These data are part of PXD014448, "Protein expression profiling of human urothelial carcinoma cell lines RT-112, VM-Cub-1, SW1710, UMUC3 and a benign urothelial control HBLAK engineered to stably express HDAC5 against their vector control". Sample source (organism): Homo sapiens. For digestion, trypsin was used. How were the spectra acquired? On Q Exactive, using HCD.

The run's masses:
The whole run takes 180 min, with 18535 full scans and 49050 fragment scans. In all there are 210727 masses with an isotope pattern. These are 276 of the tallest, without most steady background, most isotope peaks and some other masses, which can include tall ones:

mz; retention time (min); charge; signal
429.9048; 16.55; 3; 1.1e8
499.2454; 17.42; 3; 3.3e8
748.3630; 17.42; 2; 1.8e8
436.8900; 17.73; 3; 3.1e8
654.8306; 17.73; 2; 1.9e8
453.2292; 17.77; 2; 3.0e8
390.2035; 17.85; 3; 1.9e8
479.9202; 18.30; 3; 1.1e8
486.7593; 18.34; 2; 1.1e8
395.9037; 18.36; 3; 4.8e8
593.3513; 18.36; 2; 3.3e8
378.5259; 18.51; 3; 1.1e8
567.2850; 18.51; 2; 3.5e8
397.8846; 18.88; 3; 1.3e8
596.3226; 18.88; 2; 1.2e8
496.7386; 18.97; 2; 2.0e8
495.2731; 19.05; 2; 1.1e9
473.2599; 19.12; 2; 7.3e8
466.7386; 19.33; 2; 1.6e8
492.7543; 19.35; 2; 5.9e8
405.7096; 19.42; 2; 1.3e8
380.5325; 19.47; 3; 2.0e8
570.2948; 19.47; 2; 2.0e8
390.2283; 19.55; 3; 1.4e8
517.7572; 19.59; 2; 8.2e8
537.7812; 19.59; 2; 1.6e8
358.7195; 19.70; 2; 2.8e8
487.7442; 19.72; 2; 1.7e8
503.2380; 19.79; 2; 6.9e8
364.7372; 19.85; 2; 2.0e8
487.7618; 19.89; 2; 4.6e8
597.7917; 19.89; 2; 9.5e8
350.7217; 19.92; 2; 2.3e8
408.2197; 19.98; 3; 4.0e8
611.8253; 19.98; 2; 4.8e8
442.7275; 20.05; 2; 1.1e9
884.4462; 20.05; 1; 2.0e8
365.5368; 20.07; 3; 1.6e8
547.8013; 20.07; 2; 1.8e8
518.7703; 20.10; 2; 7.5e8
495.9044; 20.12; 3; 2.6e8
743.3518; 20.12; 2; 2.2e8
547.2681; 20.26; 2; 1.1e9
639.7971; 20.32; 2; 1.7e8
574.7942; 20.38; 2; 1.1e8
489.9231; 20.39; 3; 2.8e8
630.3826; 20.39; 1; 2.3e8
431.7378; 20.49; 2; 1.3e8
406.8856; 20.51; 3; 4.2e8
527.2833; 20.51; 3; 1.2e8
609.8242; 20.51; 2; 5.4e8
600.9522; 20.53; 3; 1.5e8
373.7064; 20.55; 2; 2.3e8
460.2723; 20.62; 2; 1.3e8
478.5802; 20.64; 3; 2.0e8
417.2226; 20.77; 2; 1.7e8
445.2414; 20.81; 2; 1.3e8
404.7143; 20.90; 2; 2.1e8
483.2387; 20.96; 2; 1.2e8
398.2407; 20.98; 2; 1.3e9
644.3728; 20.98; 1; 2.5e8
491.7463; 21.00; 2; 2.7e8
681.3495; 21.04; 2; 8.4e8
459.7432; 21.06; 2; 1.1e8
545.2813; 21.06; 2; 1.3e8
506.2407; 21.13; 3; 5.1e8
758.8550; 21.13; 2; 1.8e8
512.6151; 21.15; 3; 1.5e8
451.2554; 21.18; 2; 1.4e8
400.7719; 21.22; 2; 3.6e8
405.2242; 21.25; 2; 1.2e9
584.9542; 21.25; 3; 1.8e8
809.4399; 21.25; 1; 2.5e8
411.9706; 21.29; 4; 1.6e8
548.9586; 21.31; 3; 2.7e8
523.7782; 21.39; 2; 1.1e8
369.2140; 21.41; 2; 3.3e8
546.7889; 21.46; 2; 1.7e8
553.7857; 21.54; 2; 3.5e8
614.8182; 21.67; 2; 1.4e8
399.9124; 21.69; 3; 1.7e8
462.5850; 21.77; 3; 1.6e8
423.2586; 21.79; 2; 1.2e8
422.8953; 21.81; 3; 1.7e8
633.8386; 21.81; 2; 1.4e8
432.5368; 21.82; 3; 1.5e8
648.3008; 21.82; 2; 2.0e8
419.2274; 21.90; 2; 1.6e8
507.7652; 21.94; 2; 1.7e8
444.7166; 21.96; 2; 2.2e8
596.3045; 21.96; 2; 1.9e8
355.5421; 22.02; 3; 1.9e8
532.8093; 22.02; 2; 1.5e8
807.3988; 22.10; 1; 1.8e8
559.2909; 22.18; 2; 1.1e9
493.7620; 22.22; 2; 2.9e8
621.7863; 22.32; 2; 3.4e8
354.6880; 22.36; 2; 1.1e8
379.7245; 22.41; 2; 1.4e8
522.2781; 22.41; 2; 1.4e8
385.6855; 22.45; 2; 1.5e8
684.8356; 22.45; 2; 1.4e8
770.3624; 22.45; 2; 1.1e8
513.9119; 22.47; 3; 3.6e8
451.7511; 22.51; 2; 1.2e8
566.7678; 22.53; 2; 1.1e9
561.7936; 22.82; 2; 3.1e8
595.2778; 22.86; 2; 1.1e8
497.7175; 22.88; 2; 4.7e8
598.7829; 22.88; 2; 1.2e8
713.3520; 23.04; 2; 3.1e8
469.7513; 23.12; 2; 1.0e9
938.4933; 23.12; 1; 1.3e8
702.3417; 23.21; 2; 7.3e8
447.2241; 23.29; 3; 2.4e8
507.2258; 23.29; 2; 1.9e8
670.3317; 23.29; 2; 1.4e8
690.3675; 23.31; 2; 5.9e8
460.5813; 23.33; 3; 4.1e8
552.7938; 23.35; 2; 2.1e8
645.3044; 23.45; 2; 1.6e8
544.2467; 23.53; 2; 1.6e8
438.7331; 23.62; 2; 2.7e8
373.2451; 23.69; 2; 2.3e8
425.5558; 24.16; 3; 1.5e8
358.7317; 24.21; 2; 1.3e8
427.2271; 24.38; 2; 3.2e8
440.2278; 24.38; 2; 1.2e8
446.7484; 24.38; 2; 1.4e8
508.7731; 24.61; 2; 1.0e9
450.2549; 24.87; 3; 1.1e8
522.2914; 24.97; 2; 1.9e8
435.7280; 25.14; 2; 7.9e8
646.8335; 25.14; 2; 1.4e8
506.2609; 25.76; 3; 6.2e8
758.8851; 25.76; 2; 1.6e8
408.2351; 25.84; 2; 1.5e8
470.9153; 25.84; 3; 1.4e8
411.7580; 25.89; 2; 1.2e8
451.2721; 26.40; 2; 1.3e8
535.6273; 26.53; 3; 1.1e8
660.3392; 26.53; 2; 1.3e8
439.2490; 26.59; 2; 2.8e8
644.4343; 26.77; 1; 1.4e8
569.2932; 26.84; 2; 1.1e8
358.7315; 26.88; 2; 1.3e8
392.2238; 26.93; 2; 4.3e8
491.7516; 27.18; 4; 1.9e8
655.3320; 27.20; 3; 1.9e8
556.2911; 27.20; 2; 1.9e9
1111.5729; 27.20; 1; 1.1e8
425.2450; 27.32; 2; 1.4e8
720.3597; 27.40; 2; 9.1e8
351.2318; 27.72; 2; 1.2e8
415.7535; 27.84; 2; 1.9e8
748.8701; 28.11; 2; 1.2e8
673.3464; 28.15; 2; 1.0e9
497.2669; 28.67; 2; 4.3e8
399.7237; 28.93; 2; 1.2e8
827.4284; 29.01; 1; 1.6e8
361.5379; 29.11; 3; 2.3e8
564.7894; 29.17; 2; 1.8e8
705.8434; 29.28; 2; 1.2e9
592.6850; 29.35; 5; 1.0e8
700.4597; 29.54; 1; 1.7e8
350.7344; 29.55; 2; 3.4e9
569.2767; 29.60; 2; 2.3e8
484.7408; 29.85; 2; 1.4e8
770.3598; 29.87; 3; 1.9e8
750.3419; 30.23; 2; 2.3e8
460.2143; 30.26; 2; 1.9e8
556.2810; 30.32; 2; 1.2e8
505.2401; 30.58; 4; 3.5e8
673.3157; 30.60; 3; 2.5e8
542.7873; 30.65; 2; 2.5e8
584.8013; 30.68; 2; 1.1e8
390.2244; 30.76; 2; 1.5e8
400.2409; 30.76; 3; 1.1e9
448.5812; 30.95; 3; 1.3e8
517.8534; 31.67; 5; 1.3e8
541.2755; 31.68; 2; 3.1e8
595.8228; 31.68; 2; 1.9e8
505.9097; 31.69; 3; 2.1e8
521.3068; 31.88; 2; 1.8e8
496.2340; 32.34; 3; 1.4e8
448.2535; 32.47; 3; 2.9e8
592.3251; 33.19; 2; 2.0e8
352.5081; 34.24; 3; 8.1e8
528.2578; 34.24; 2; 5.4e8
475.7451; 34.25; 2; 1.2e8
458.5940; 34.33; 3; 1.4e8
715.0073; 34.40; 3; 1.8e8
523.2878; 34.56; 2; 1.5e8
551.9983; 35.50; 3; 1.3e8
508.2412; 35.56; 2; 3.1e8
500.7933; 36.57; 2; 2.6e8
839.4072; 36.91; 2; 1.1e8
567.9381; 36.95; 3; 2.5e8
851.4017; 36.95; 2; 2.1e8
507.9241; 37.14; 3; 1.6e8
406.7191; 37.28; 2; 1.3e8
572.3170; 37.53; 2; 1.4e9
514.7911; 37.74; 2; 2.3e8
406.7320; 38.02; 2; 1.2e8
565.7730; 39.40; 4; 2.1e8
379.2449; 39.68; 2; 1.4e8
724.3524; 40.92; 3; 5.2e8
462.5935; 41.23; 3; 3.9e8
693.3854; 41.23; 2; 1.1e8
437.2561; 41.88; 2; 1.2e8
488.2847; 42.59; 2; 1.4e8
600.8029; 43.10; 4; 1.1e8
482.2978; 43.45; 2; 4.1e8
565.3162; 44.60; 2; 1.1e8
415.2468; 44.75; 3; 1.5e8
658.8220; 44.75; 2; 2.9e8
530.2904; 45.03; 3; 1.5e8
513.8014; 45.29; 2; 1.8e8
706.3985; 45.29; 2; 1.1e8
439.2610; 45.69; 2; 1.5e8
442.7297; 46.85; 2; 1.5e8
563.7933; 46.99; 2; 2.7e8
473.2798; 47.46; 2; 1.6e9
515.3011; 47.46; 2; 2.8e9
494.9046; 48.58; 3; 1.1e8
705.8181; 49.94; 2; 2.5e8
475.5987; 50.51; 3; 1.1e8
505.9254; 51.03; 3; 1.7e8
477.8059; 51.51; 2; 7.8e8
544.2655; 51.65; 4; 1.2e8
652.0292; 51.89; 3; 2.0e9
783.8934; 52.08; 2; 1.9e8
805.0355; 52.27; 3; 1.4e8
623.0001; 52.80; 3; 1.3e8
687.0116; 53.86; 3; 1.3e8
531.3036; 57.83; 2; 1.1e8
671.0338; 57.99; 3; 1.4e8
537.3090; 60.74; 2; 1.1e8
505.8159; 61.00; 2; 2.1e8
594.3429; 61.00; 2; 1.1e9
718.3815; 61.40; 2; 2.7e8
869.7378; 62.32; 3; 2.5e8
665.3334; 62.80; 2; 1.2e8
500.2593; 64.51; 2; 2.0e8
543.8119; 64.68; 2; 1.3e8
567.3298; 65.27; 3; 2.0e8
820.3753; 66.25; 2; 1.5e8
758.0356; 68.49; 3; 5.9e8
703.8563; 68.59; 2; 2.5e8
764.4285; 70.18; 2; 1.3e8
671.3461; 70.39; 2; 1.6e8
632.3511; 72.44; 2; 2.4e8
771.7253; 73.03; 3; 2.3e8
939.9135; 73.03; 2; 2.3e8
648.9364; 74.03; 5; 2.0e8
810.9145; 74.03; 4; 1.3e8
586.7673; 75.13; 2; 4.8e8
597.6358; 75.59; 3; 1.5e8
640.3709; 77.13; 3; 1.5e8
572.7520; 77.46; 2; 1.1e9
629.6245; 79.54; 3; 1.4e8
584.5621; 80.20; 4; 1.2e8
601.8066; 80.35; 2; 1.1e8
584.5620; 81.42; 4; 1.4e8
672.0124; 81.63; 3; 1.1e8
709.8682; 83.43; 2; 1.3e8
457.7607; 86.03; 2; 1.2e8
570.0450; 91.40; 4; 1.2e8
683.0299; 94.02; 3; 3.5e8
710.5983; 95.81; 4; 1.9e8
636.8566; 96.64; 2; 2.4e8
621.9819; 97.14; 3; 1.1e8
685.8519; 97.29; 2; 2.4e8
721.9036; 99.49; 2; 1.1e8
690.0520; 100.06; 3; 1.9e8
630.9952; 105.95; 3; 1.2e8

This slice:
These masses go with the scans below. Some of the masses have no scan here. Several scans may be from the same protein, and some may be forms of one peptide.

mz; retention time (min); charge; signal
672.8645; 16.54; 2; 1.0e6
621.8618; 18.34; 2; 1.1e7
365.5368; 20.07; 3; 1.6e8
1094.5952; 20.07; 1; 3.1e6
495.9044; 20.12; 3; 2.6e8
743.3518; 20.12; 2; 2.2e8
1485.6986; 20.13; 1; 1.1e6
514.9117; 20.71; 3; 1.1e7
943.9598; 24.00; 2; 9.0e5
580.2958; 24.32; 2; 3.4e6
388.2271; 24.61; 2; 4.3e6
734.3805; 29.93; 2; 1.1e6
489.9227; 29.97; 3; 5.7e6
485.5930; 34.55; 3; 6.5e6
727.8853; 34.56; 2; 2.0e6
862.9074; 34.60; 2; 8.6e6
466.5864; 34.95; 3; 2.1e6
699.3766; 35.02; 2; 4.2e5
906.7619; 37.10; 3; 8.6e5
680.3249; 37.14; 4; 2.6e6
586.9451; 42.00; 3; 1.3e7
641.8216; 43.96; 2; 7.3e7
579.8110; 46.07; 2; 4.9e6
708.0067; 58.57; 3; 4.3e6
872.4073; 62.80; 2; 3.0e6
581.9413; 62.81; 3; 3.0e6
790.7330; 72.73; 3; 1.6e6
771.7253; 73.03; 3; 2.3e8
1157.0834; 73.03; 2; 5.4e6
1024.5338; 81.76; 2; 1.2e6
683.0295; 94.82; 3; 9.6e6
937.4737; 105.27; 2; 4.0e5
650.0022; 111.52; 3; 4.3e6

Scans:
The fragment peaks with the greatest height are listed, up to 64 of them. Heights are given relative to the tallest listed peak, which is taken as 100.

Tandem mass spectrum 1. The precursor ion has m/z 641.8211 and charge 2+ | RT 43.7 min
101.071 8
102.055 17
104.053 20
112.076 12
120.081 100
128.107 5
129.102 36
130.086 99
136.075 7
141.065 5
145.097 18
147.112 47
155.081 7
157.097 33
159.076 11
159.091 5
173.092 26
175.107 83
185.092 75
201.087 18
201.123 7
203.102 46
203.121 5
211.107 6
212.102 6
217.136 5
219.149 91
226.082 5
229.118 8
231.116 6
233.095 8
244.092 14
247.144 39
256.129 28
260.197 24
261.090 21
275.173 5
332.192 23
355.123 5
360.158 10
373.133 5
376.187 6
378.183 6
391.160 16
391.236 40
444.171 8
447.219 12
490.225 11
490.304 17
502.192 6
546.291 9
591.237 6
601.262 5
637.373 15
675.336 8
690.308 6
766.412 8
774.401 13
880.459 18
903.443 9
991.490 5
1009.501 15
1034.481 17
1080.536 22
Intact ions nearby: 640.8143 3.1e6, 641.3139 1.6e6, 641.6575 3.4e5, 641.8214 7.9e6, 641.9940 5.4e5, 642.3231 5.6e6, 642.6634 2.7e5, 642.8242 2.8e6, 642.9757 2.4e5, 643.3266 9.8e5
Assigned peaks: 102.055 -> immonium E | 104.053 -> immonium M | 120.081 -> immonium F | 129.102 -> y1-18 | 130.086 -> y1-17 | 145.097 -> internal TA-28 | 147.112 -> y1 | 155.081 -> internal TA-18 | 173.092 -> internal TA | 175.107 -> a2 | 185.092 -> b2-18 | 201.087 -> internal AE | 203.102 -> b2 | 203.121 -> internal VM-28 | 219.149 -> internal FV-28 | 226.082 -> internal EN-18 | 231.116 -> internal VM | 244.092 -> internal EN | 247.144 -> internal FV | 256.129 -> b3-18 | 260.197 -> y2 | 355.123 -> internal ENE-18 | 373.133 -> internal ENE | 376.187 -> internal EFV | 378.183 -> internal FVM | 391.160 -> internal NEF | 391.236 -> y3 | 444.171 -> internal AENE | 490.225 -> internal NEFV | 490.304 -> y4 | 637.373 -> y5 | 766.412 -> y6 | 880.459 -> y7 | 991.490 -> y8-18 | 1009.501 -> y8 | 1080.536 -> y9
Peptide call: TTAENEFVMLK
Confidence: 0.99

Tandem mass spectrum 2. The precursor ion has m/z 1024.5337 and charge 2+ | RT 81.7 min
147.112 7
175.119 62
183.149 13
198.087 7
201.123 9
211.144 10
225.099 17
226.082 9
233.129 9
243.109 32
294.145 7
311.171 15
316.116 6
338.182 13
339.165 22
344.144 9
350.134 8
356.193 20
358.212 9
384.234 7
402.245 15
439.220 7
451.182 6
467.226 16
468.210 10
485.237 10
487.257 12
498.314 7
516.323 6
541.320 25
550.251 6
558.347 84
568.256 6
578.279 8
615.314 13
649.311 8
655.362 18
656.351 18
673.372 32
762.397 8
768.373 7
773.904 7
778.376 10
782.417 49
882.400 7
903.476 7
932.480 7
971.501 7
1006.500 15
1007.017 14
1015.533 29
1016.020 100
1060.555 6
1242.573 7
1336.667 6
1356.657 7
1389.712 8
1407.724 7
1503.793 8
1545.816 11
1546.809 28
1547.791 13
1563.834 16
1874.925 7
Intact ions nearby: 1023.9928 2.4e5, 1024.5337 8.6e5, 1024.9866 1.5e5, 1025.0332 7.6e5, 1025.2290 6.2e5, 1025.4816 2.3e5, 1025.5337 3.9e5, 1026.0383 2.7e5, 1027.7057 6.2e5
Assigned peaks: 175.119 -> y1 | 183.149 -> internal PL-28 | 211.144 -> internal PL | 225.099 -> b2-18 | 226.082 -> b2-17 | 243.109 -> b2 | 338.182 -> b3-18 | 339.165 -> b3-17 | 356.193 -> b3 | 358.212 -> internal PLF | 384.234 -> internal NLR | 467.226 -> b4-18 | 468.210 -> b4-17 | 485.237 -> b4 | 487.257 -> internal EPLF | 541.320 -> y4-17 | 558.347 -> y4 | 615.314 -> internal PLFEQ | 656.351 -> y5-17 | 673.372 -> y5 | 773.904 -> y12-17^2+ | 778.376 -> internal PLFEQY | 782.417 -> y12^2+ | 903.476 -> y14^2+ | 1015.533 -> parent-18^2+ | 1016.020 -> parent-17^2+ | 1060.555 -> y8-17 | 1336.667 -> y10-17 | 1545.816 -> y12-18 | 1546.809 -> y12-17 | 1563.834 -> y12
Peptide call: QNLEPLFEQYIN[Deamidated]NLRR
Confidence: 0.90

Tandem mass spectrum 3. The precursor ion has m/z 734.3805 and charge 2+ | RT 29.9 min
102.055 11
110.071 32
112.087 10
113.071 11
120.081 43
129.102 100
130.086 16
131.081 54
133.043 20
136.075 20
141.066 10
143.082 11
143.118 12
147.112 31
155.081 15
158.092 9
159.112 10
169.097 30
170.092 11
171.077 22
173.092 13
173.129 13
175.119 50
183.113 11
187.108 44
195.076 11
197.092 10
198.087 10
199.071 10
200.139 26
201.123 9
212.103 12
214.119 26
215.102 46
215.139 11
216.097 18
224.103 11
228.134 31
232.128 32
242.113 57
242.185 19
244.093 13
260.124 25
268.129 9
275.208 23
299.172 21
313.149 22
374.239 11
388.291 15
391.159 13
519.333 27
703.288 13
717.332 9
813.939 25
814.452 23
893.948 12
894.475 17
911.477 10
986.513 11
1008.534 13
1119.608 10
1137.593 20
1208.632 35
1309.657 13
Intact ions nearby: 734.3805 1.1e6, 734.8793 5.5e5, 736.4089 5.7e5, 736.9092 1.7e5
Assigned peaks: 102.055 -> immonium E | 120.081 -> immonium F | 129.102 -> y1-18 | 130.086 -> y1-17 | 131.081 -> a1 | 147.112 -> y1 | 232.128 -> a2 | 242.113 -> b2-18 | 260.124 -> b2 | 275.208 -> y2 | 313.149 -> b3-18 | 388.291 -> y3 | 391.159 -> internal NEF | 519.333 -> y4 | 703.288 -> b6 | 1137.593 -> y9 | 1208.632 -> y10
Peptide call: [Carbamidomethyl]-TTAENEFVMLKK
Confidence: 0.70

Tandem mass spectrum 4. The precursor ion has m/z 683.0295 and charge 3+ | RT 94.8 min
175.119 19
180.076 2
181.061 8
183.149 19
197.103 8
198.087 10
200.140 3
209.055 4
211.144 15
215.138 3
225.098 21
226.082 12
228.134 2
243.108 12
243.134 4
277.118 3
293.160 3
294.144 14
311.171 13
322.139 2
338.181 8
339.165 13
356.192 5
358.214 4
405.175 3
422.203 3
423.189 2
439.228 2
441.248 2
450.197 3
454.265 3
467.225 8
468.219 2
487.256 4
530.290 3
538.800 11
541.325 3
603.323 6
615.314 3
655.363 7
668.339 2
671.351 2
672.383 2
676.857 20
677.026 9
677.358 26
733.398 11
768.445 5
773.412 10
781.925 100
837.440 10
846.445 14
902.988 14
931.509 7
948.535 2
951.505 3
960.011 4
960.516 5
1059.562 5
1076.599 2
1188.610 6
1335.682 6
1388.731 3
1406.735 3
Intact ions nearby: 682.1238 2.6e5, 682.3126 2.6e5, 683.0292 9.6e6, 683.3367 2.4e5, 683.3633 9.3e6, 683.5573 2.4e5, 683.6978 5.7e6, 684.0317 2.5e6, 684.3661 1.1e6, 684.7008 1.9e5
Compared with scan 2, the neutral mass is about 0.99 Da lighter. The peaks in common include scan 2's b2, b3 and y1. Moved by the same mass, divided by the ion's charge: scan 2's y5 to 672.383, y12^2+ to 781.925, y14^2+ to 902.988.
Assigned peaks: 175.119 -> y1 | 183.149 -> internal PL-28 | 200.140 -> internal NL-28 | 211.144 -> internal PL | 215.138 -> internal LE-28 | 225.098 -> b2-18 | 226.082 -> b2-17 | 228.134 -> internal NL | 243.108 -> b2 | 243.134 -> internal LE | 277.118 -> internal FE | 338.181 -> b3-18 | 339.165 -> b3-17 | 356.192 -> b3 | 358.214 -> internal PLF | 405.175 -> internal FEQ | 467.225 -> b4-18 | 487.256 -> internal EPLF | 530.290 -> y8-17^2+ | 538.800 -> y8^2+ | 541.325 -> y4-17 | 603.323 -> y9^2+ | 615.314 -> internal PLFEQ | 655.363 -> y5-17 | 668.339 -> y10-17^2+ | 672.383 -> y5 | 676.857 -> y10^2+ | 677.026 -> parent-18^3+ | 677.358 -> parent-17^3+ | 733.398 -> y11^2+ | 768.445 -> y6-17 | 773.412 -> y12-17^2+ | 781.925 -> y12^2+ | 837.440 -> y13-18^2+ | 846.445 -> y13^2+ | 902.988 -> y14^2+ | 931.509 -> y7-17 | 948.535 -> y7 | 960.011 -> y15^2+ | 960.516 -> y15^2+ iso1 | 1059.562 -> y8-17 | 1076.599 -> y8 | 1188.610 -> y9-17 | 1335.682 -> y10-17
Peptide call: QNLEPLFEQYINNLRR
Confidence: 0.99

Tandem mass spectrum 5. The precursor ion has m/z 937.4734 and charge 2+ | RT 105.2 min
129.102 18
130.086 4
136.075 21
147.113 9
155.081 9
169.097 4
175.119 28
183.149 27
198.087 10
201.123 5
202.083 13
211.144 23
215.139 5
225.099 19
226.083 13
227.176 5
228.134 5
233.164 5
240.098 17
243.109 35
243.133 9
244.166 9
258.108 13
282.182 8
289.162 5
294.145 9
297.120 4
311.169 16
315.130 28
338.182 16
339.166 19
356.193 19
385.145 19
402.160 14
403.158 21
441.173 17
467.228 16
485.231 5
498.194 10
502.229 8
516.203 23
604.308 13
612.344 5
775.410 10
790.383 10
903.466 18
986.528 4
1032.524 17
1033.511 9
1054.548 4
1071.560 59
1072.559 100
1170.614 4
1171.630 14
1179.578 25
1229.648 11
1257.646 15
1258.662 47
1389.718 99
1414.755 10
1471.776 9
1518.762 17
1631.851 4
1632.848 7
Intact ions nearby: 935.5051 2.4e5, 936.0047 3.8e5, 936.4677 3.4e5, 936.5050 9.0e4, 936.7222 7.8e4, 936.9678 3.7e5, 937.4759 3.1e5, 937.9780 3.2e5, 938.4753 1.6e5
Assigned peaks: 136.075 -> immonium Y | 175.119 -> y1 | 225.099 -> b2-18 | 226.083 -> b2-17 | 243.109 -> b2 | 338.182 -> b3-18 | 339.166 -> b3-17 | 356.193 -> b3 | 467.228 -> b4-18 | 485.231 -> b4 | 502.229 -> internal QYIN[Ammonia-loss] | 612.344 -> y5 | 775.410 -> y6 | 903.466 -> y7 | 1032.524 -> y8 | 1179.578 -> y9 | 1389.718 -> y11 | 1518.762 -> y12 | 1631.851 -> y13 | 1632.848 -> y13 iso1
Peptide call: QNLEPLFEQYIN[Ammonia-loss]NLR
Confidence: 0.35
Other contenders: QNLEPLFEQYINN[Ammonia-loss]LR - 0.35
The doubt is over which residue is modified.

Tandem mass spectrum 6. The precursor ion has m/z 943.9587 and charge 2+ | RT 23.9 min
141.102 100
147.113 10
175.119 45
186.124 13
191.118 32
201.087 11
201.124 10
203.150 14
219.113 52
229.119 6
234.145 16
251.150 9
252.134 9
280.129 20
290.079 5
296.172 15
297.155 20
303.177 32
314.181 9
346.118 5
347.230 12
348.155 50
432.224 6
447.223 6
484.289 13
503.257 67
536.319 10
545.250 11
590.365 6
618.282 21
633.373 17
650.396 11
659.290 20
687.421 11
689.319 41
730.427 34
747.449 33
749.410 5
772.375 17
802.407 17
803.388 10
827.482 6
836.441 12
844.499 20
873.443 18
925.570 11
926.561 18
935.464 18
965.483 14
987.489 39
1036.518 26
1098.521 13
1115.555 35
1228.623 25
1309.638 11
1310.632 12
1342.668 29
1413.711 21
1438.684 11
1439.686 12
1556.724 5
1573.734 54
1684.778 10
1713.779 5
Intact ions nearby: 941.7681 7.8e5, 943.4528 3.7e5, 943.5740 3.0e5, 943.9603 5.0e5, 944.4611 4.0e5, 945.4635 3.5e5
Assigned peaks: 175.119 -> y1 | 186.124 -> b1 | 201.087 -> internal AE | 296.172 -> b2-18 | 297.155 -> b2-17 | 303.177 -> y2 | 314.181 -> b2 | 346.118 -> internal C[Carbamidomethyl]AN | 432.224 -> y3 | 503.257 -> y4 | 545.250 -> b4 | 618.282 -> y5 | 659.290 -> b5 | 689.319 -> y6 | 772.375 -> b6 | 802.407 -> y7 | 873.443 -> y8 | 987.489 -> y9 | 1098.521 -> y10-17 | 1115.555 -> y10 | 1228.623 -> y11 | 1342.668 -> y12 | 1413.711 -> y13 | 1438.684 -> b13-17 | 1439.686 -> b13-17 iso1 | 1556.724 -> y14-17 | 1573.734 -> y14 | 1684.778 -> y15-17
Peptide call: [Carbamidomethyl]-KQC[Carbamidomethyl]ANLQNAIADAEQR
Confidence: 0.90

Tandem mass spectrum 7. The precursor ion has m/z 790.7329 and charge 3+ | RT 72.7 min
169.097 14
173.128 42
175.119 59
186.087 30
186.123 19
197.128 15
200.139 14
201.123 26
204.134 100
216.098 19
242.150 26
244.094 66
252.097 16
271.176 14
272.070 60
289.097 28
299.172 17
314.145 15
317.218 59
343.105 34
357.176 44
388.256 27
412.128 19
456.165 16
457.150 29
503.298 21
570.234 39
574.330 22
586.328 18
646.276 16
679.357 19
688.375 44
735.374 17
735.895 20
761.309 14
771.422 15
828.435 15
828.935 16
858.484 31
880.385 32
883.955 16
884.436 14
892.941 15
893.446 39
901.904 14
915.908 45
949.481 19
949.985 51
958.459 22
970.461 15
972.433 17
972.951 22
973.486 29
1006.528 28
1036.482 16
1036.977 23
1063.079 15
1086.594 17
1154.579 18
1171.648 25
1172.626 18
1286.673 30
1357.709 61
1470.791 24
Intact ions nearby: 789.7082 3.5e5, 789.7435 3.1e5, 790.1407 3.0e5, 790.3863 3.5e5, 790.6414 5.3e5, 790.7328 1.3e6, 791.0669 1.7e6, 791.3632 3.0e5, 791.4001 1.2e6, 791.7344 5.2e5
Assigned peaks: none
Peptide call: no reliable match

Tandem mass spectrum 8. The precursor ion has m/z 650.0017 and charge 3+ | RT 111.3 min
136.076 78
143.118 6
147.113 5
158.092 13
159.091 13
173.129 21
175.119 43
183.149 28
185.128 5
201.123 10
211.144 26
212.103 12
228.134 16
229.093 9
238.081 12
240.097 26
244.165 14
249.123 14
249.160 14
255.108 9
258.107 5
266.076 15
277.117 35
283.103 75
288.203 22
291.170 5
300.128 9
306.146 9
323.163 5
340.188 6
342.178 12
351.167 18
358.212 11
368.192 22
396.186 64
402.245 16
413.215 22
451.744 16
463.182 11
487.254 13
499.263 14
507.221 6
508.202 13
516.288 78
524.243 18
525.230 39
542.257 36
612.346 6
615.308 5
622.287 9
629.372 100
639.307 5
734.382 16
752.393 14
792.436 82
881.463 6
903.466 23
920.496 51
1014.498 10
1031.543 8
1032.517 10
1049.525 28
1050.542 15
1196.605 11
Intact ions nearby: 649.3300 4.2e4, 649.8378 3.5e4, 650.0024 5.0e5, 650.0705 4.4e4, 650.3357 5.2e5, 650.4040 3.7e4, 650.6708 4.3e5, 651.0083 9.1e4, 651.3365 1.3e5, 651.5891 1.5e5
Assigned peaks: 136.076 -> immonium Y | 158.092 -> a1 | 175.119 -> y1 | 183.149 -> internal PL-28 | 211.144 -> internal PL | 228.134 -> internal NL | 229.093 -> internal NN | 240.097 -> internal EQ-18 | 249.123 -> internal FE-28 | 258.107 -> internal EQ | 277.117 -> internal FE | 283.103 -> b2-17 | 288.203 -> y2 | 300.128 -> b2 | 340.188 -> internal LEP | 342.178 -> internal INN | 358.212 -> internal PLF | 396.186 -> b3-17 | 402.245 -> y3 | 413.215 -> b3 | 487.254 -> internal EPLF | 499.263 -> y4-17 | 516.288 -> y4 | 524.243 -> b4-18 | 525.230 -> b4-17 | 542.257 -> b4 | 612.346 -> y5-17 | 622.287 -> b5-17 | 629.372 -> y5 | 639.307 -> b5 | 734.382 -> b6-18 | 752.393 -> b6 | 792.436 -> y6 | 903.466 -> y7-17 | 920.496 -> y7 | 1032.517 -> y8-17 | 1196.605 -> y9
Peptide call: [Carbamidomethyl]-QNLEPLFEQYINNLR
Confidence: 0.60

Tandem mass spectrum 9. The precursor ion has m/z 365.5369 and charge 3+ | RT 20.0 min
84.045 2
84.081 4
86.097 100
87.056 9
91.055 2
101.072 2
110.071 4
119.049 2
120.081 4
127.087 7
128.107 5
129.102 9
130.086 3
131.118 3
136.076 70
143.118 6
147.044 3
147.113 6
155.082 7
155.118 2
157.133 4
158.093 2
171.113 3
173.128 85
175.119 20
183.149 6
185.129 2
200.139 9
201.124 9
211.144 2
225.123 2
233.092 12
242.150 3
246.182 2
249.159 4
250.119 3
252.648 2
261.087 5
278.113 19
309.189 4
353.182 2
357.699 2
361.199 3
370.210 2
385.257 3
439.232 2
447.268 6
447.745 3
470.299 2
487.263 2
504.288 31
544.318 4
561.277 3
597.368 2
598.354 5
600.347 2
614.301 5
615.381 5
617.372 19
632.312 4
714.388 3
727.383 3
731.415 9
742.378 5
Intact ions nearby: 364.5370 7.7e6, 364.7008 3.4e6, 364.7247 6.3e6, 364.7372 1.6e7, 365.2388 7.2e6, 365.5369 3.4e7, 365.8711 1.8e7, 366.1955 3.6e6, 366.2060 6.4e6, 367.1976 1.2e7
Assigned peaks: 84.081 -> immonium K-17 | 86.097 -> immonium L/I | 87.056 -> immonium N | 136.076 -> immonium Y | 143.118 -> internal LG-28 | 158.093 -> y1-17 | 171.113 -> internal LG | 173.128 -> a2 | 175.119 -> y1 | 201.124 -> b2 | 250.119 -> internal YN-28 | 252.648 -> y5^2+ | 278.113 -> internal YN | 309.189 -> y6^2+ | 357.699 -> y7-17^2+ | 439.232 -> y8-17^2+ | 447.268 -> y4 | 447.745 -> y8^2+ | 487.263 -> y5-17 | 504.288 -> y5 | 600.347 -> y6-17 | 617.372 -> y6 | 714.388 -> y7-17 | 731.415 -> y7
Peptide call: SLYNLGGSKR
Confidence: 0.99

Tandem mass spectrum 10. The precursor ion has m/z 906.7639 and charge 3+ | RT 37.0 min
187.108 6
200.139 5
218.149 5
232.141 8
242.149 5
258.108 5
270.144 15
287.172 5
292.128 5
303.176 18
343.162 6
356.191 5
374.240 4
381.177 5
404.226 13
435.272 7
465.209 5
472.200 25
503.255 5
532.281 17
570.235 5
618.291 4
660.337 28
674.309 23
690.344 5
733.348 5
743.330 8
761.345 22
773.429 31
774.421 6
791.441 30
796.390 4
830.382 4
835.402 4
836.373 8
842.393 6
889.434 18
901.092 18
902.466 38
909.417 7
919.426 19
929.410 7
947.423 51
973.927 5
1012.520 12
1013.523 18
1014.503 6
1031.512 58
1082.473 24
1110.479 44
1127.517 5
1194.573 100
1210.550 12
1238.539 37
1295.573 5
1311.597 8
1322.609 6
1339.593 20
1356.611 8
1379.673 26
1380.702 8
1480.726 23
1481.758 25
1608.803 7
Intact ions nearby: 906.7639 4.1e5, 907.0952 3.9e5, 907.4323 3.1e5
Assigned peaks: 232.141 -> y2 | 242.149 -> internal LQ | 287.172 -> internal TK[Carbamidomethyl] | 292.128 -> internal YQ | 303.176 -> y3 | 381.177 -> b7^2+ | 404.226 -> y4 | 465.209 -> b8-18^2+ | 532.281 -> y5 | 660.337 -> y6 | 674.309 -> b6 | 690.344 -> y11^2+ | 733.348 -> a7 | 743.330 -> b7-18 | 761.345 -> b7 | 773.429 -> y7 | 796.390 -> y13-17^2+ | 901.092 -> parent-17^3+ | 902.466 -> y8 | 919.426 -> a8 | 929.410 -> b8-18 | 947.423 -> b8 | 1014.503 -> y9-17 | 1031.512 -> y9 | 1110.479 -> b9 | 1194.573 -> y10 | 1210.550 -> a10 | 1238.539 -> b10 | 1311.597 -> a11 | 1339.593 -> b11 | 1379.673 -> y11 | 1480.726 -> y12 | 1608.803 -> y13
Peptide call: SRTEAESWYQTK[Carbamidomethyl]YEELQQTAGR
Confidence: 0.90

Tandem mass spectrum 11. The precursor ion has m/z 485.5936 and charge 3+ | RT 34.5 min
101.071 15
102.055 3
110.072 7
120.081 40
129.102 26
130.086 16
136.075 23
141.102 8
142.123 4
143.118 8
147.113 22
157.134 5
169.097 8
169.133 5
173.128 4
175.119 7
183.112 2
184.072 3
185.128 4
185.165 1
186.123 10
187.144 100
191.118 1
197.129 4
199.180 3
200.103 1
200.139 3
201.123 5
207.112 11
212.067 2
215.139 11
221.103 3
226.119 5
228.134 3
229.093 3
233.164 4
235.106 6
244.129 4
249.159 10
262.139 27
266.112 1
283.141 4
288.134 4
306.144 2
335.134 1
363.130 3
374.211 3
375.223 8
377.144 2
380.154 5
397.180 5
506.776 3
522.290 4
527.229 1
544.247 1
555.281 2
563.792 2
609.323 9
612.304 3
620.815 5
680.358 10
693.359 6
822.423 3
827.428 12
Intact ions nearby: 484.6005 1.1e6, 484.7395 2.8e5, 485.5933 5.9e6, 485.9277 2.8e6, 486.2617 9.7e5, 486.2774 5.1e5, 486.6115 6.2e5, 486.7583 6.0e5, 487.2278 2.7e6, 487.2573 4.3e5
Assigned peaks: 120.081 -> immonium F | 129.102 -> y1-18 | 130.086 -> y1-17 | 147.113 -> y1 | 187.144 -> a2 | 197.129 -> b2-18 | 200.139 -> internal LN-28 | 207.112 -> internal SF-28 | 215.139 -> b2 | 228.134 -> internal LN | 229.093 -> internal NN | 235.106 -> internal SF | 244.129 -> y2-18 | 262.139 -> y2 | 288.134 -> internal FAS-18 | 306.144 -> internal FAS | 375.223 -> y3 | 506.776 -> y8^2+ | 522.290 -> y4 | 555.281 -> y9-17^2+ | 563.792 -> y9^2+ | 609.323 -> y5 | 612.304 -> y10-17^2+ | 620.815 -> y10^2+ | 680.358 -> y6 | 827.428 -> y7
Peptide call: TLNNK[Carbamidomethyl]FASFIDK
Confidence: 0.90

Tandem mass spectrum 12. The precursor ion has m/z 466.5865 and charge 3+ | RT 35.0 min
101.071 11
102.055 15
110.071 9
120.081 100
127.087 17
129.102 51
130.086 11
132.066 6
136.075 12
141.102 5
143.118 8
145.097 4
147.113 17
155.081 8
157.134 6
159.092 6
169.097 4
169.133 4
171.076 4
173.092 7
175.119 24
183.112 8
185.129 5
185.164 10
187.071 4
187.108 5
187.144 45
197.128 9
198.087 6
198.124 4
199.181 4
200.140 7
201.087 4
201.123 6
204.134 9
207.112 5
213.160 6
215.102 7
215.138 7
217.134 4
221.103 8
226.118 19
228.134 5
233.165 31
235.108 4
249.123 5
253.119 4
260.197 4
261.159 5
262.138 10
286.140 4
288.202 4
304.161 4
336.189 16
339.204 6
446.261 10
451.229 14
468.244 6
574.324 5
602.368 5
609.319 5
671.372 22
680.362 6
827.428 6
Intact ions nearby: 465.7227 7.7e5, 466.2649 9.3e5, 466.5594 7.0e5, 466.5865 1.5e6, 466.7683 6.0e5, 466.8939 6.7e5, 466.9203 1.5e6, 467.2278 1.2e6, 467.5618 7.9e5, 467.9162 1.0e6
Compared with scan 11, the neutral mass is about 57.02 Da lighter. Shared peaks include scan 11's b2, y1, y2, y5, y6 and y7.
Assigned peaks: 120.081 -> immonium F | 129.102 -> y1-18 | 130.086 -> y1-17 | 147.113 -> y1 | 187.144 -> a2 | 197.128 -> b2-18 | 215.138 -> b2 | 262.138 -> y2 | 609.319 -> y5 | 680.362 -> y6 | 827.428 -> y7
Peptide call: TLNNKFASFIDK
Confidence: 0.99

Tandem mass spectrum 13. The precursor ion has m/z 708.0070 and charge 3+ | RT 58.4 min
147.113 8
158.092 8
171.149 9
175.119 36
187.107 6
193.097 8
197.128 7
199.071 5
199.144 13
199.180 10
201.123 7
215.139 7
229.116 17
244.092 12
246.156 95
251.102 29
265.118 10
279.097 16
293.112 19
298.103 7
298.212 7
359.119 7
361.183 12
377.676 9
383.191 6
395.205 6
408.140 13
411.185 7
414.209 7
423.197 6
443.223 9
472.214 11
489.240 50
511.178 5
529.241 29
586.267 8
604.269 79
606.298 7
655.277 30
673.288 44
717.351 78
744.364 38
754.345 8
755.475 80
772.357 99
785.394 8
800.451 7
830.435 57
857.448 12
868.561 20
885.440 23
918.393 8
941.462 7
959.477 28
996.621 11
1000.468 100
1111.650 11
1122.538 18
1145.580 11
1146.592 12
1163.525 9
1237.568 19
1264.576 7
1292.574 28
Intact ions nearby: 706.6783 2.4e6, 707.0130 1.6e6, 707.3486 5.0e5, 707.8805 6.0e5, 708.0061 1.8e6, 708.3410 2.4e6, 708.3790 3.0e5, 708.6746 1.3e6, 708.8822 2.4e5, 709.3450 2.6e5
Assigned peaks: 158.092 -> y1-17 | 175.119 -> y1 | 187.107 -> internal SV | 201.123 -> internal ID-28 | 229.116 -> internal ID | 244.092 -> internal DQ | 246.156 -> y2 | 251.102 -> internal DY-28 | 265.118 -> internal YE-28 | 279.097 -> internal DY | 293.112 -> internal YE | 359.119 -> internal DQD | 361.183 -> y3 | 377.676 -> b7-18^2+ | 408.140 -> internal DYE | 414.209 -> b3 | 443.223 -> b8^2+ | 472.214 -> y4-17 | 489.240 -> y4 | 529.241 -> b4 | 604.269 -> y5 | 655.277 -> b6-18 | 673.288 -> b6 | 717.351 -> y6 | 744.364 -> a7 | 754.345 -> b7-18 | 772.357 -> b7 | 830.435 -> y7 | 857.448 -> a8 | 885.440 -> b8 | 941.462 -> y8-18 | 959.477 -> y8 | 1000.468 -> b9 | 1122.538 -> y9 | 1163.525 -> b10 | 1237.568 -> y10 | 1264.576 -> a11 | 1292.574 -> b11
Peptide call: [Carbamidomethyl]-RAEDGSVIDYELIDQDAR
Confidence: 0.70

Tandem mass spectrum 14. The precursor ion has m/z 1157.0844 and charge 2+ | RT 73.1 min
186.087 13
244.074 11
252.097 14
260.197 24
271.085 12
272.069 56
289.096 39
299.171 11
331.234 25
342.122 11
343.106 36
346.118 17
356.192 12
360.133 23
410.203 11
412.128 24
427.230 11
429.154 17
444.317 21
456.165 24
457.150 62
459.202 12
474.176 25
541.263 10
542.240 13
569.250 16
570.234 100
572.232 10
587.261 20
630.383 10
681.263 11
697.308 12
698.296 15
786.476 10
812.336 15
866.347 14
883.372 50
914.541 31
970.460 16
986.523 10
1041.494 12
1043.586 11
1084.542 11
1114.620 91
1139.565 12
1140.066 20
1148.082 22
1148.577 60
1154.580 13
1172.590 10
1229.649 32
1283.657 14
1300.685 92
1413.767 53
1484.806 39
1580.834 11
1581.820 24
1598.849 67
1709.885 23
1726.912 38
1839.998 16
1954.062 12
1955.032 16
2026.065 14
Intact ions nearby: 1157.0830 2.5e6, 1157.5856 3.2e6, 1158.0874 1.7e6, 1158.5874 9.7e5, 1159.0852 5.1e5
Assigned peaks: 186.087 -> internal AN | 260.197 -> y2 | 271.085 -> b2-18 | 272.069 -> b2-17 | 289.096 -> b2 | 299.171 -> internal ANL | 331.234 -> y3 | 342.122 -> b3-18 | 343.106 -> b3-17 | 346.118 -> internal C[Carbamidomethyl]AN | 356.192 -> internal NLQ | 360.133 -> b3 | 427.230 -> internal ANLQ | 444.317 -> y4 | 456.165 -> b4-18 | 457.150 -> b4-17 | 459.202 -> internal C[Carbamidomethyl]ANL | 474.176 -> b4 | 569.250 -> b5-18 | 570.234 -> b5-17 | 587.261 -> b5 | 630.383 -> y6 | 697.308 -> b6-18 | 698.296 -> b6-17 | 786.476 -> y7 | 812.336 -> b7-17 | 883.372 -> b8-17 | 914.541 -> y8 | 1043.586 -> y9 | 1114.620 -> y10 | 1148.082 -> parent-18^2+ | 1148.577 -> parent-17^2+ | 1229.649 -> y11 | 1283.657 -> y12-17 | 1300.685 -> y12 | 1413.767 -> y13 | 1484.806 -> y14 | 1580.834 -> y15-18 | 1581.820 -> y15-17 | 1598.849 -> y15 | 1709.885 -> y16-17 | 1726.912 -> y16 | 1839.998 -> y17
Peptide call: QC[Carbamidomethyl]ANLQNAIADAEQRGELALK
Confidence: 0.99

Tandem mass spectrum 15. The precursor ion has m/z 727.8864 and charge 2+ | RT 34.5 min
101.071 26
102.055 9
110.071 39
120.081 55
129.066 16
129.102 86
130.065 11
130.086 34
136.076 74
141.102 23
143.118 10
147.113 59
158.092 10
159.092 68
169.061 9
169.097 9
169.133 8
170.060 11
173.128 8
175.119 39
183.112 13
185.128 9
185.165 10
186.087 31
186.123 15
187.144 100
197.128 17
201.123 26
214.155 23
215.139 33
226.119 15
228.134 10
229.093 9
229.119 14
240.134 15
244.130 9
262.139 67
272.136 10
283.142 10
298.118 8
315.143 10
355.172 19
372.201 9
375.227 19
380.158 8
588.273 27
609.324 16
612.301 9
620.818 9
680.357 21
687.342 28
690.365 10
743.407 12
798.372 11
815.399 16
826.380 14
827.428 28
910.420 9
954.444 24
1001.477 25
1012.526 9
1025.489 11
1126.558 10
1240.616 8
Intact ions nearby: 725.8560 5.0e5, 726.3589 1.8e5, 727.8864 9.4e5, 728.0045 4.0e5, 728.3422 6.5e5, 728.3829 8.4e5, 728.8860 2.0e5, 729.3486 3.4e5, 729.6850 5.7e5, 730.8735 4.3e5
The same neutral mass as scan 11, in a different charge state and at about the same time. Shared peaks include that scan's b2, y1, y2, y3, y5, y6, y7 and y10^2+.
Assigned peaks: 120.081 -> immonium F | 129.102 -> y1-18 | 130.086 -> y1-17 | 147.113 -> y1 | 187.144 -> a2 | 197.128 -> b2-18 | 215.139 -> b2 | 244.130 -> y2-18 | 262.139 -> y2 | 375.227 -> y3 | 609.324 -> y5 | 612.301 -> y10-17^2+ | 620.818 -> y10^2+ | 680.357 -> y6 | 827.428 -> y7 | 1240.616 -> y10
Peptide call: TLNNK[Carbamidomethyl]FASFIDK
Confidence: 0.70

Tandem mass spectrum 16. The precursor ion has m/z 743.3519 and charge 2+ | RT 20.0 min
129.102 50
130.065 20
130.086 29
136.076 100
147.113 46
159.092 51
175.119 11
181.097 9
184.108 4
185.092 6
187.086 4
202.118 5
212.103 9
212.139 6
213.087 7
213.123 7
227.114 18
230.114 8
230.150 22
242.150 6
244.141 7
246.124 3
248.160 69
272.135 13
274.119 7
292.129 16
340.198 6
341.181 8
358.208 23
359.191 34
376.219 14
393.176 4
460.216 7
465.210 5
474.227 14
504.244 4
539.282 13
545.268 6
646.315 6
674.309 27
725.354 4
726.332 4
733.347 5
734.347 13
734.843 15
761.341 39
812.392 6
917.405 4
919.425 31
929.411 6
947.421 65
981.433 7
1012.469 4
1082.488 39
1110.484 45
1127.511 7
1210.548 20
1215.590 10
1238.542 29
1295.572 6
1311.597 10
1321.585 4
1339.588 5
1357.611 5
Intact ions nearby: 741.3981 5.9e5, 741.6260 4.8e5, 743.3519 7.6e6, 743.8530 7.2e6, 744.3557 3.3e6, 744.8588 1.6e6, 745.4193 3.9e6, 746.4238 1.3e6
Relative to scan 10, this peptide measures about 1232.58 Da lighter. Shared peaks include that scan's b6, b7, b8, b9, b10 and b11. Moved by the same mass: that scan's y13 to 376.219 (y3 here).
Assigned peaks: 129.102 -> y1-18 | 130.086 -> y1-17 | 136.076 -> immonium Y | 147.113 -> y1 | 159.092 -> immonium W | 202.118 -> internal QT-28 | 212.103 -> internal QT-18 | 227.114 -> b2-17 | 230.114 -> internal QT | 230.150 -> y2-18 | 244.141 -> b2 | 246.124 -> internal SW-28 | 248.160 -> y2 | 274.119 -> internal SW | 292.129 -> internal YQ | 358.208 -> y3-18 | 359.191 -> y3-17 | 376.219 -> y3 | 393.176 -> internal YQT | 465.210 -> b8-18^2+ | 474.227 -> b4 | 539.282 -> y4 | 545.268 -> b5 | 646.315 -> a6 | 674.309 -> b6 | 725.354 -> y5 | 733.347 -> a7 | 734.347 -> parent-18^2+ | 734.843 -> parent-17^2+ | 761.341 -> b7 | 812.392 -> y6 | 919.425 -> a8 | 929.411 -> b8-18 | 947.421 -> b8 | 1012.469 -> y8 | 1082.488 -> a9 | 1110.484 -> b9 | 1210.548 -> a10 | 1238.542 -> b10 | 1311.597 -> a11 | 1321.585 -> b11-18 | 1339.588 -> b11
Peptide call: SRTEAESWYQTK
Confidence: 0.99

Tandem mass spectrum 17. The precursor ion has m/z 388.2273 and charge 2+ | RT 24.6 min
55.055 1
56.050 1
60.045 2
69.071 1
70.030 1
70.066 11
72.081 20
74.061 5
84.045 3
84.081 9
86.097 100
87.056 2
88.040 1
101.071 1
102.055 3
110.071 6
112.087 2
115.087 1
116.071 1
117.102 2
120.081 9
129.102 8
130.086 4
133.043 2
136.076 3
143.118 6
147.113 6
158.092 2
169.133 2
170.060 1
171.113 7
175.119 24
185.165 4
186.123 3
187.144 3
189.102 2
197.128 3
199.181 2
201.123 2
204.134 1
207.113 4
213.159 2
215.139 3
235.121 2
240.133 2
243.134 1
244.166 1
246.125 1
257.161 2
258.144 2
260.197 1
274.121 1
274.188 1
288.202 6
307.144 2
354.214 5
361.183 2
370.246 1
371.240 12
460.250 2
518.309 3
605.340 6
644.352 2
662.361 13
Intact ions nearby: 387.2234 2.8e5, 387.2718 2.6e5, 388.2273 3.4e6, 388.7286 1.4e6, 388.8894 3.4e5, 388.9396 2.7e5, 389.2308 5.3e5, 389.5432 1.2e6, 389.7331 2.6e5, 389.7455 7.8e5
Assigned peaks: 60.045 -> immonium S | 70.066 -> immonium P | 72.081 -> immonium V | 86.097 -> immonium L/I | 112.087 -> immonium R-17 | 120.081 -> immonium F | 143.118 -> a2 | 158.092 -> y1-17 | 169.133 -> internal PV-28 | 171.113 -> b2 | 175.119 -> y1 | 197.128 -> internal PV | 240.133 -> b3-18 | 257.161 -> y2-17 | 258.144 -> b3 | 274.188 -> y2 | 354.214 -> y3-17 | 371.240 -> y3 | 518.309 -> y4 | 605.340 -> y5 | 644.352 -> y6-18 | 662.361 -> y6
Peptide call: LGSFPVR
Confidence: 0.99

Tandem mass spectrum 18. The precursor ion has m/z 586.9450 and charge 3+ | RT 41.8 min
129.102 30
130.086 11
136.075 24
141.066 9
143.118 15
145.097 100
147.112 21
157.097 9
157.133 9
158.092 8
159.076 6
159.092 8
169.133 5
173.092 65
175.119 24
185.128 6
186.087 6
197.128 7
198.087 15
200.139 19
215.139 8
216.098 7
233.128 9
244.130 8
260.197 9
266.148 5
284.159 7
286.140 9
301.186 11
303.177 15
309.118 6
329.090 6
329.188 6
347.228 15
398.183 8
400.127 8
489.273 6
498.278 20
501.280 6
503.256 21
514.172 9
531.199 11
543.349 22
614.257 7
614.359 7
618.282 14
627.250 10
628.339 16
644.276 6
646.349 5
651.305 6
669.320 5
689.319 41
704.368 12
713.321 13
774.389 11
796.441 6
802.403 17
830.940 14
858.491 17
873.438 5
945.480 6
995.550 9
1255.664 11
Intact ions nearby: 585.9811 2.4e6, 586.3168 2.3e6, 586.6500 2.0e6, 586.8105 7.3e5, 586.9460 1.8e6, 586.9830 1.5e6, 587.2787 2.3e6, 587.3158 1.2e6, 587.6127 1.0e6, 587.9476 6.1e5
Relative to scan 6, this peptide measures about 128.09 Da lighter. Shared peaks include that scan's y1, y2, y4, y5, y6, y7 and y8. Shifted by that mass: that scan's b2 to 186.087 (b1 here), b5 to 531.199 (b4 here), b6 to 644.276 (b5 here).
Assigned peaks: 158.092 -> a1 | 175.119 -> y1 | 186.087 -> b1 | 303.177 -> y2 | 329.090 -> b2-17 | 400.127 -> b3-17 | 503.256 -> y4 | 514.172 -> b4-17 | 531.199 -> b4 | 618.282 -> y5 | 627.250 -> b5-17 | 644.276 -> b5 | 689.319 -> y6 | 802.403 -> y7 | 873.438 -> y8
Peptide call: [Carbamidomethyl]-QC[Carbamidomethyl]ANLQNAIADAEQR
Confidence: 0.80

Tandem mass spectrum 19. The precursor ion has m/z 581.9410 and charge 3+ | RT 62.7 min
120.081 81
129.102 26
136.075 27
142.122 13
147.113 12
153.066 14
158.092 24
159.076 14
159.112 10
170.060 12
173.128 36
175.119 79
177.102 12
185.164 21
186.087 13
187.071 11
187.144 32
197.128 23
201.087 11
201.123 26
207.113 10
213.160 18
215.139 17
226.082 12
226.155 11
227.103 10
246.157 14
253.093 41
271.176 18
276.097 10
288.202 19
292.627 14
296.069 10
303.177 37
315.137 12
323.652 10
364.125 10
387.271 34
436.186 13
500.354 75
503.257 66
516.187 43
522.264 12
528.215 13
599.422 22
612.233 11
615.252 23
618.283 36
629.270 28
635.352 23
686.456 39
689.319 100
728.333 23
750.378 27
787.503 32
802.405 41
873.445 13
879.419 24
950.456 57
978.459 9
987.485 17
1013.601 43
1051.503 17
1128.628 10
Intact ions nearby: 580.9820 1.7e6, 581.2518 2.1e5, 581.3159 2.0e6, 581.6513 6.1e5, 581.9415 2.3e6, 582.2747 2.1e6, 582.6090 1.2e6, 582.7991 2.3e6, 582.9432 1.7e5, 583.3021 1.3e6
Relative to scan 6, the neutral mass is about 143.10 Da lighter. Shared peaks include that scan's y1, y2, y4, y5, y6, y7, y8 and y9. Moved by the same mass: scan 6's b5 to 516.187 (b4 here), b6 to 629.270 (b5 here).
Assigned peaks: 158.092 -> y1-17 | 175.119 -> y1 | 303.177 -> y2 | 503.257 -> y4 | 516.187 -> b4 | 618.283 -> y5 | 629.270 -> b5 | 689.319 -> y6 | 802.405 -> y7 | 873.445 -> y8 | 987.485 -> y9
Peptide call: [Acetyl]-QC[Carbamidomethyl]ANLQNAIADAEQR
Confidence: 0.85

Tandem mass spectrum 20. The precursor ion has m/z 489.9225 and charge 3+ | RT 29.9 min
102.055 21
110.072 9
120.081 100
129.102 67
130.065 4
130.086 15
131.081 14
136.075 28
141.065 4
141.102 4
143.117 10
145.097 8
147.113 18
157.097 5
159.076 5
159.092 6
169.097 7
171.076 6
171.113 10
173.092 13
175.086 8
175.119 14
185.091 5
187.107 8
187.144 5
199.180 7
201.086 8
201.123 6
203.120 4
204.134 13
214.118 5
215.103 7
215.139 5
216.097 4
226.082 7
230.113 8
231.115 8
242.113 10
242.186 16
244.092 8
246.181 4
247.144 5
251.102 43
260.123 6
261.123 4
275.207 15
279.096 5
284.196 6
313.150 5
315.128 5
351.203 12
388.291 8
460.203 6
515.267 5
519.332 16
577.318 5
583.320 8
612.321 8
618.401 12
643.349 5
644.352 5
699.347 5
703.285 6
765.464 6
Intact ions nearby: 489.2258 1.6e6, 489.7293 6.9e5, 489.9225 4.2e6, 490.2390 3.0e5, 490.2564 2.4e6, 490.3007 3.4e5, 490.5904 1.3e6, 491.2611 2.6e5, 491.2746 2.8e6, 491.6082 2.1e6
Assigned peaks: 102.055 -> immonium E | 120.081 -> immonium F | 129.102 -> y1-18 | 130.086 -> y1-17 | 131.081 -> a1 | 147.113 -> y1 | 159.076 -> b1 | 242.113 -> b2-18 | 260.123 -> b2 | 275.207 -> y2 | 313.150 -> b3-18 | 315.128 -> internal AEN | 388.291 -> y3 | 460.203 -> b4 | 519.332 -> y4 | 618.401 -> y5 | 703.285 -> b6 | 765.464 -> y6
Peptide call: [Carbamidomethyl]-TTAENEFVMLKK
Confidence: 0.90

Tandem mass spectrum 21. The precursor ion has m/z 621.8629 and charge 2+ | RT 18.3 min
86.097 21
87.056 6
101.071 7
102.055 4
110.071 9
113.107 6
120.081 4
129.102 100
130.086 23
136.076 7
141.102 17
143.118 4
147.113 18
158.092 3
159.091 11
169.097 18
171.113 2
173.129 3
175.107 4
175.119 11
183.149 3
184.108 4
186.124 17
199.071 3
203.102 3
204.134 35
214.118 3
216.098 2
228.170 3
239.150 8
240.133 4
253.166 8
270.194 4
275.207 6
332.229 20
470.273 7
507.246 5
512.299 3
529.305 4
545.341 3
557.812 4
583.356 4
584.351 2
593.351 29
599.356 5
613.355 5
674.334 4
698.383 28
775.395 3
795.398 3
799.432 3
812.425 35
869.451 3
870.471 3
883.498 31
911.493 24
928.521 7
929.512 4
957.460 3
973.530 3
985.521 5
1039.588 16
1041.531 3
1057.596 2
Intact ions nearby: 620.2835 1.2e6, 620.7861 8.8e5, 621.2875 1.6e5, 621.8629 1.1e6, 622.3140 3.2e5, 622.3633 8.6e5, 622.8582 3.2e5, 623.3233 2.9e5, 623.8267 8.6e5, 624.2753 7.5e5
Assigned peaks: 86.097 -> immonium L/I | 87.056 -> immonium N | 102.055 -> immonium E | 129.102 -> y1-18 | 130.086 -> y1-17 | 147.113 -> y1 | 253.166 -> b2-17 | 270.194 -> b2 | 332.229 -> y2 | 470.273 -> b4 | 545.341 -> y4 | 583.356 -> b5 | 698.383 -> b6 | 795.398 -> b7-17 | 812.425 -> b7 | 883.498 -> a8 | 911.493 -> b8 | 973.530 -> y8
Peptide call: LRAEIDNVK[Carbamidomethyl]K
Confidence: 0.70
Other contenders: LRAEIDNVKK[Carbamidomethyl] - 0.05
The doubt is over which residue is modified.

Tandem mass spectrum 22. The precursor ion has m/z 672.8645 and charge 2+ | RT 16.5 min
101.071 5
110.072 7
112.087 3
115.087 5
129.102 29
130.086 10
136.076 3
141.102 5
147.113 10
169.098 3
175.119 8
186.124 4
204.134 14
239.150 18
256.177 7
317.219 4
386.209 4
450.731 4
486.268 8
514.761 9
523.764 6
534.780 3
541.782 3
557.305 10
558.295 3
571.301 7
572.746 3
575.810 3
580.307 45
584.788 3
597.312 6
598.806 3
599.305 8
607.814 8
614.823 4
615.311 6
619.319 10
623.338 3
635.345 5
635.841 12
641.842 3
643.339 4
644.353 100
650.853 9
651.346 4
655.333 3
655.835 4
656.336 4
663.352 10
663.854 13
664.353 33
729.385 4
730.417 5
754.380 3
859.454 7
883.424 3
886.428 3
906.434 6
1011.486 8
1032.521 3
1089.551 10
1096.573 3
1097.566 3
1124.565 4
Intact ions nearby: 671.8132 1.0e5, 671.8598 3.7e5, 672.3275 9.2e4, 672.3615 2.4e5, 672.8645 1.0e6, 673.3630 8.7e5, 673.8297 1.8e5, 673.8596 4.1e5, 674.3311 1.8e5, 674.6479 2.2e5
Assigned peaks: none
Peptide call: unknown

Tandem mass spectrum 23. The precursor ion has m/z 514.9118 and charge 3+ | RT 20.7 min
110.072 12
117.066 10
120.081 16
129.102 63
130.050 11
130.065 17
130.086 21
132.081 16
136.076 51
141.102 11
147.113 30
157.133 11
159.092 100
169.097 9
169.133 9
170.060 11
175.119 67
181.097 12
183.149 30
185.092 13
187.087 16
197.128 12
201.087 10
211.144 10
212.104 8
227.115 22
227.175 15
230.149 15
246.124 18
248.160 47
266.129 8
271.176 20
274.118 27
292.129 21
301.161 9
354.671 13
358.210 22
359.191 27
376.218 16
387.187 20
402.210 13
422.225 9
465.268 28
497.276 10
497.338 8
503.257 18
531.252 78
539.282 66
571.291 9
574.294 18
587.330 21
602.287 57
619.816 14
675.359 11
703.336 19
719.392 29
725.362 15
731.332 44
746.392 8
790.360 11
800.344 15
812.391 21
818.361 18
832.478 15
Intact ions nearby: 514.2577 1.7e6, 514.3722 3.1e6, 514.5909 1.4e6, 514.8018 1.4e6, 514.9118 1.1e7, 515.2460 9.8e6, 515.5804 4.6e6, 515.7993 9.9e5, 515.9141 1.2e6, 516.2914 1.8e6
Compared with scan 16, this peptide measures about 57.02 Da heavier. Shared peaks include that scan's y1, y2, y3, y4, y5 and y6. Shifted by that mass: that scan's b2 to 301.161, b4 to 531.252, b5 to 602.287, b6 to 731.332, b7 to 818.361.
Assigned peaks: 117.066 -> a1 | 129.102 -> y1-18 | 130.086 -> y1-17 | 136.076 -> immonium Y | 147.113 -> y1 | 159.092 -> immonium W | 201.087 -> internal EA | 230.149 -> y2-18 | 246.124 -> internal SW-28 | 248.160 -> y2 | 266.129 -> b4^2+ | 274.118 -> internal SW | 292.129 -> internal YQ | 301.161 -> b2 | 354.671 -> y5-17^2+ | 358.210 -> y3-18 | 359.191 -> y3-17 | 376.218 -> y3 | 402.210 -> b3 | 503.257 -> a4 | 531.252 -> b4 | 539.282 -> y4 | 574.294 -> a5 | 602.287 -> b5 | 703.336 -> a6 | 725.362 -> y5 | 731.332 -> b6 | 812.391 -> y6 | 818.361 -> b7
Peptide call: [Carbamidomethyl]-SRTEAESWYQTK
Confidence: 0.70

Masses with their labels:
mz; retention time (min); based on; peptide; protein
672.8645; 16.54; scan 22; unassigned; -
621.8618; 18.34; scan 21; LRAEIDNVK[Carbamidomethyl]K (uncertain); KRT5 (or a close relative), a contaminant, if the peptide is right
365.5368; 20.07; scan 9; SLYNLGGSKR; KRT5 (or a close relative), a contaminant
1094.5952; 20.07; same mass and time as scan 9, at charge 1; SLYNLGGSKR; KRT5 (or a close relative), a contaminant
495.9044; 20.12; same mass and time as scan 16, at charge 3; SRTEAESWYQTK; KRT5 (or a close relative), a contaminant
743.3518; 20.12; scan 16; SRTEAESWYQTK; KRT5 (or a close relative), a contaminant
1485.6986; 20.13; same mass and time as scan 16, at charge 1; SRTEAESWYQTK; KRT5 (or a close relative), a contaminant
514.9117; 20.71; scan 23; [Carbamidomethyl]-SRTEAESWYQTK (uncertain); KRT5 (or a close relative), a contaminant, if the peptide is right
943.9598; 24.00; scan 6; [Carbamidomethyl]-KQC[Carbamidomethyl]ANLQNAIADAEQR; KRT5 (or a close relative), a contaminant
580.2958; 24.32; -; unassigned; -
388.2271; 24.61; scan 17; LGSFPVR; NUP133
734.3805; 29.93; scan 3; [Carbamidomethyl]-TTAENEFVMLKK (uncertain); KRT5 (or a close relative), a contaminant, if the peptide is right
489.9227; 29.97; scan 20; [Carbamidomethyl]-TTAENEFVMLKK; KRT5 (or a close relative), a contaminant
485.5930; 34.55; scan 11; TLNNK[Carbamidomethyl]FASFIDK; KRT5 (or a close relative), a contaminant
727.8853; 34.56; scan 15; TLNNK[Carbamidomethyl]FASFIDK (uncertain); KRT5 (or a close relative), a contaminant, if the peptide is right
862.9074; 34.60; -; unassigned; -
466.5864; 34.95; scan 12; TLNNKFASFIDK; KRT5 (or a close relative), a contaminant
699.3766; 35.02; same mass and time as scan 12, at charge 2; TLNNKFASFIDK; KRT5 (or a close relative), a contaminant
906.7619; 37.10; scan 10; SRTEAESWYQTK[Carbamidomethyl]YEELQQTAGR; KRT5 (or a close relative), a contaminant
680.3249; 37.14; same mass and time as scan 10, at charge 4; SRTEAESWYQTK[Carbamidomethyl]YEELQQTAGR; KRT5 (or a close relative), a contaminant
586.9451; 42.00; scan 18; [Carbamidomethyl]-QC[Carbamidomethyl]ANLQNAIADAEQR (uncertain); KRT5 (or a close relative), a contaminant, if the peptide is right
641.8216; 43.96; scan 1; TTAENEFVMLK; KRT5 (or a close relative), a contaminant
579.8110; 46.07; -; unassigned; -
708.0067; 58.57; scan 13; [Carbamidomethyl]-RAEDGSVIDYELIDQDAR (uncertain); ANXA2, if the peptide is right
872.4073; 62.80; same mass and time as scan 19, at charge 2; [Acetyl]-QC[Carbamidomethyl]ANLQNAIADAEQR; KRT5 (or a close relative), a contaminant
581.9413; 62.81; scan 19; [Acetyl]-QC[Carbamidomethyl]ANLQNAIADAEQR; KRT5 (or a close relative), a contaminant
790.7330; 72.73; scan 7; unassigned; -
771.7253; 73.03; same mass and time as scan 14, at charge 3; QC[Carbamidomethyl]ANLQNAIADAEQRGELALK; KRT5 (or a close relative), a contaminant
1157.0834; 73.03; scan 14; QC[Carbamidomethyl]ANLQNAIADAEQRGELALK; KRT5 (or a close relative), a contaminant
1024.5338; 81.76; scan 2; QNLEPLFEQYIN[Deamidated]NLRR; KRT5 (or a close relative), a contaminant
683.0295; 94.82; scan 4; QNLEPLFEQYINNLRR; KRT5 (or a close relative), a contaminant
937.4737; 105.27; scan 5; QNLEPLFEQYIN[Ammonia-loss]NLR (only a guess); KRT5 (or a close relative), a contaminant, if the peptide is right
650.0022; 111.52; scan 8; [Carbamidomethyl]-QNLEPLFEQYINNLR (uncertain); KRT5 (or a close relative), a contaminant, if the peptide is right

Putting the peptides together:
- Scans 1, 2, 4, 6, 9, 10, 11, 12, 14, 16, 19 and 20: 10 peptides of Keratin, type II cytoskeletal 5 (KRT5, P13647), a common contaminant. These scans cover residues 64-73, 174-185, 213-228, 266-277, 353-374 and 405-426 of its 590 residues. 2 of the peptides could also come from a close relative. Scans 3, 5, 8, 15, 18, 21 and 23 may belong here too.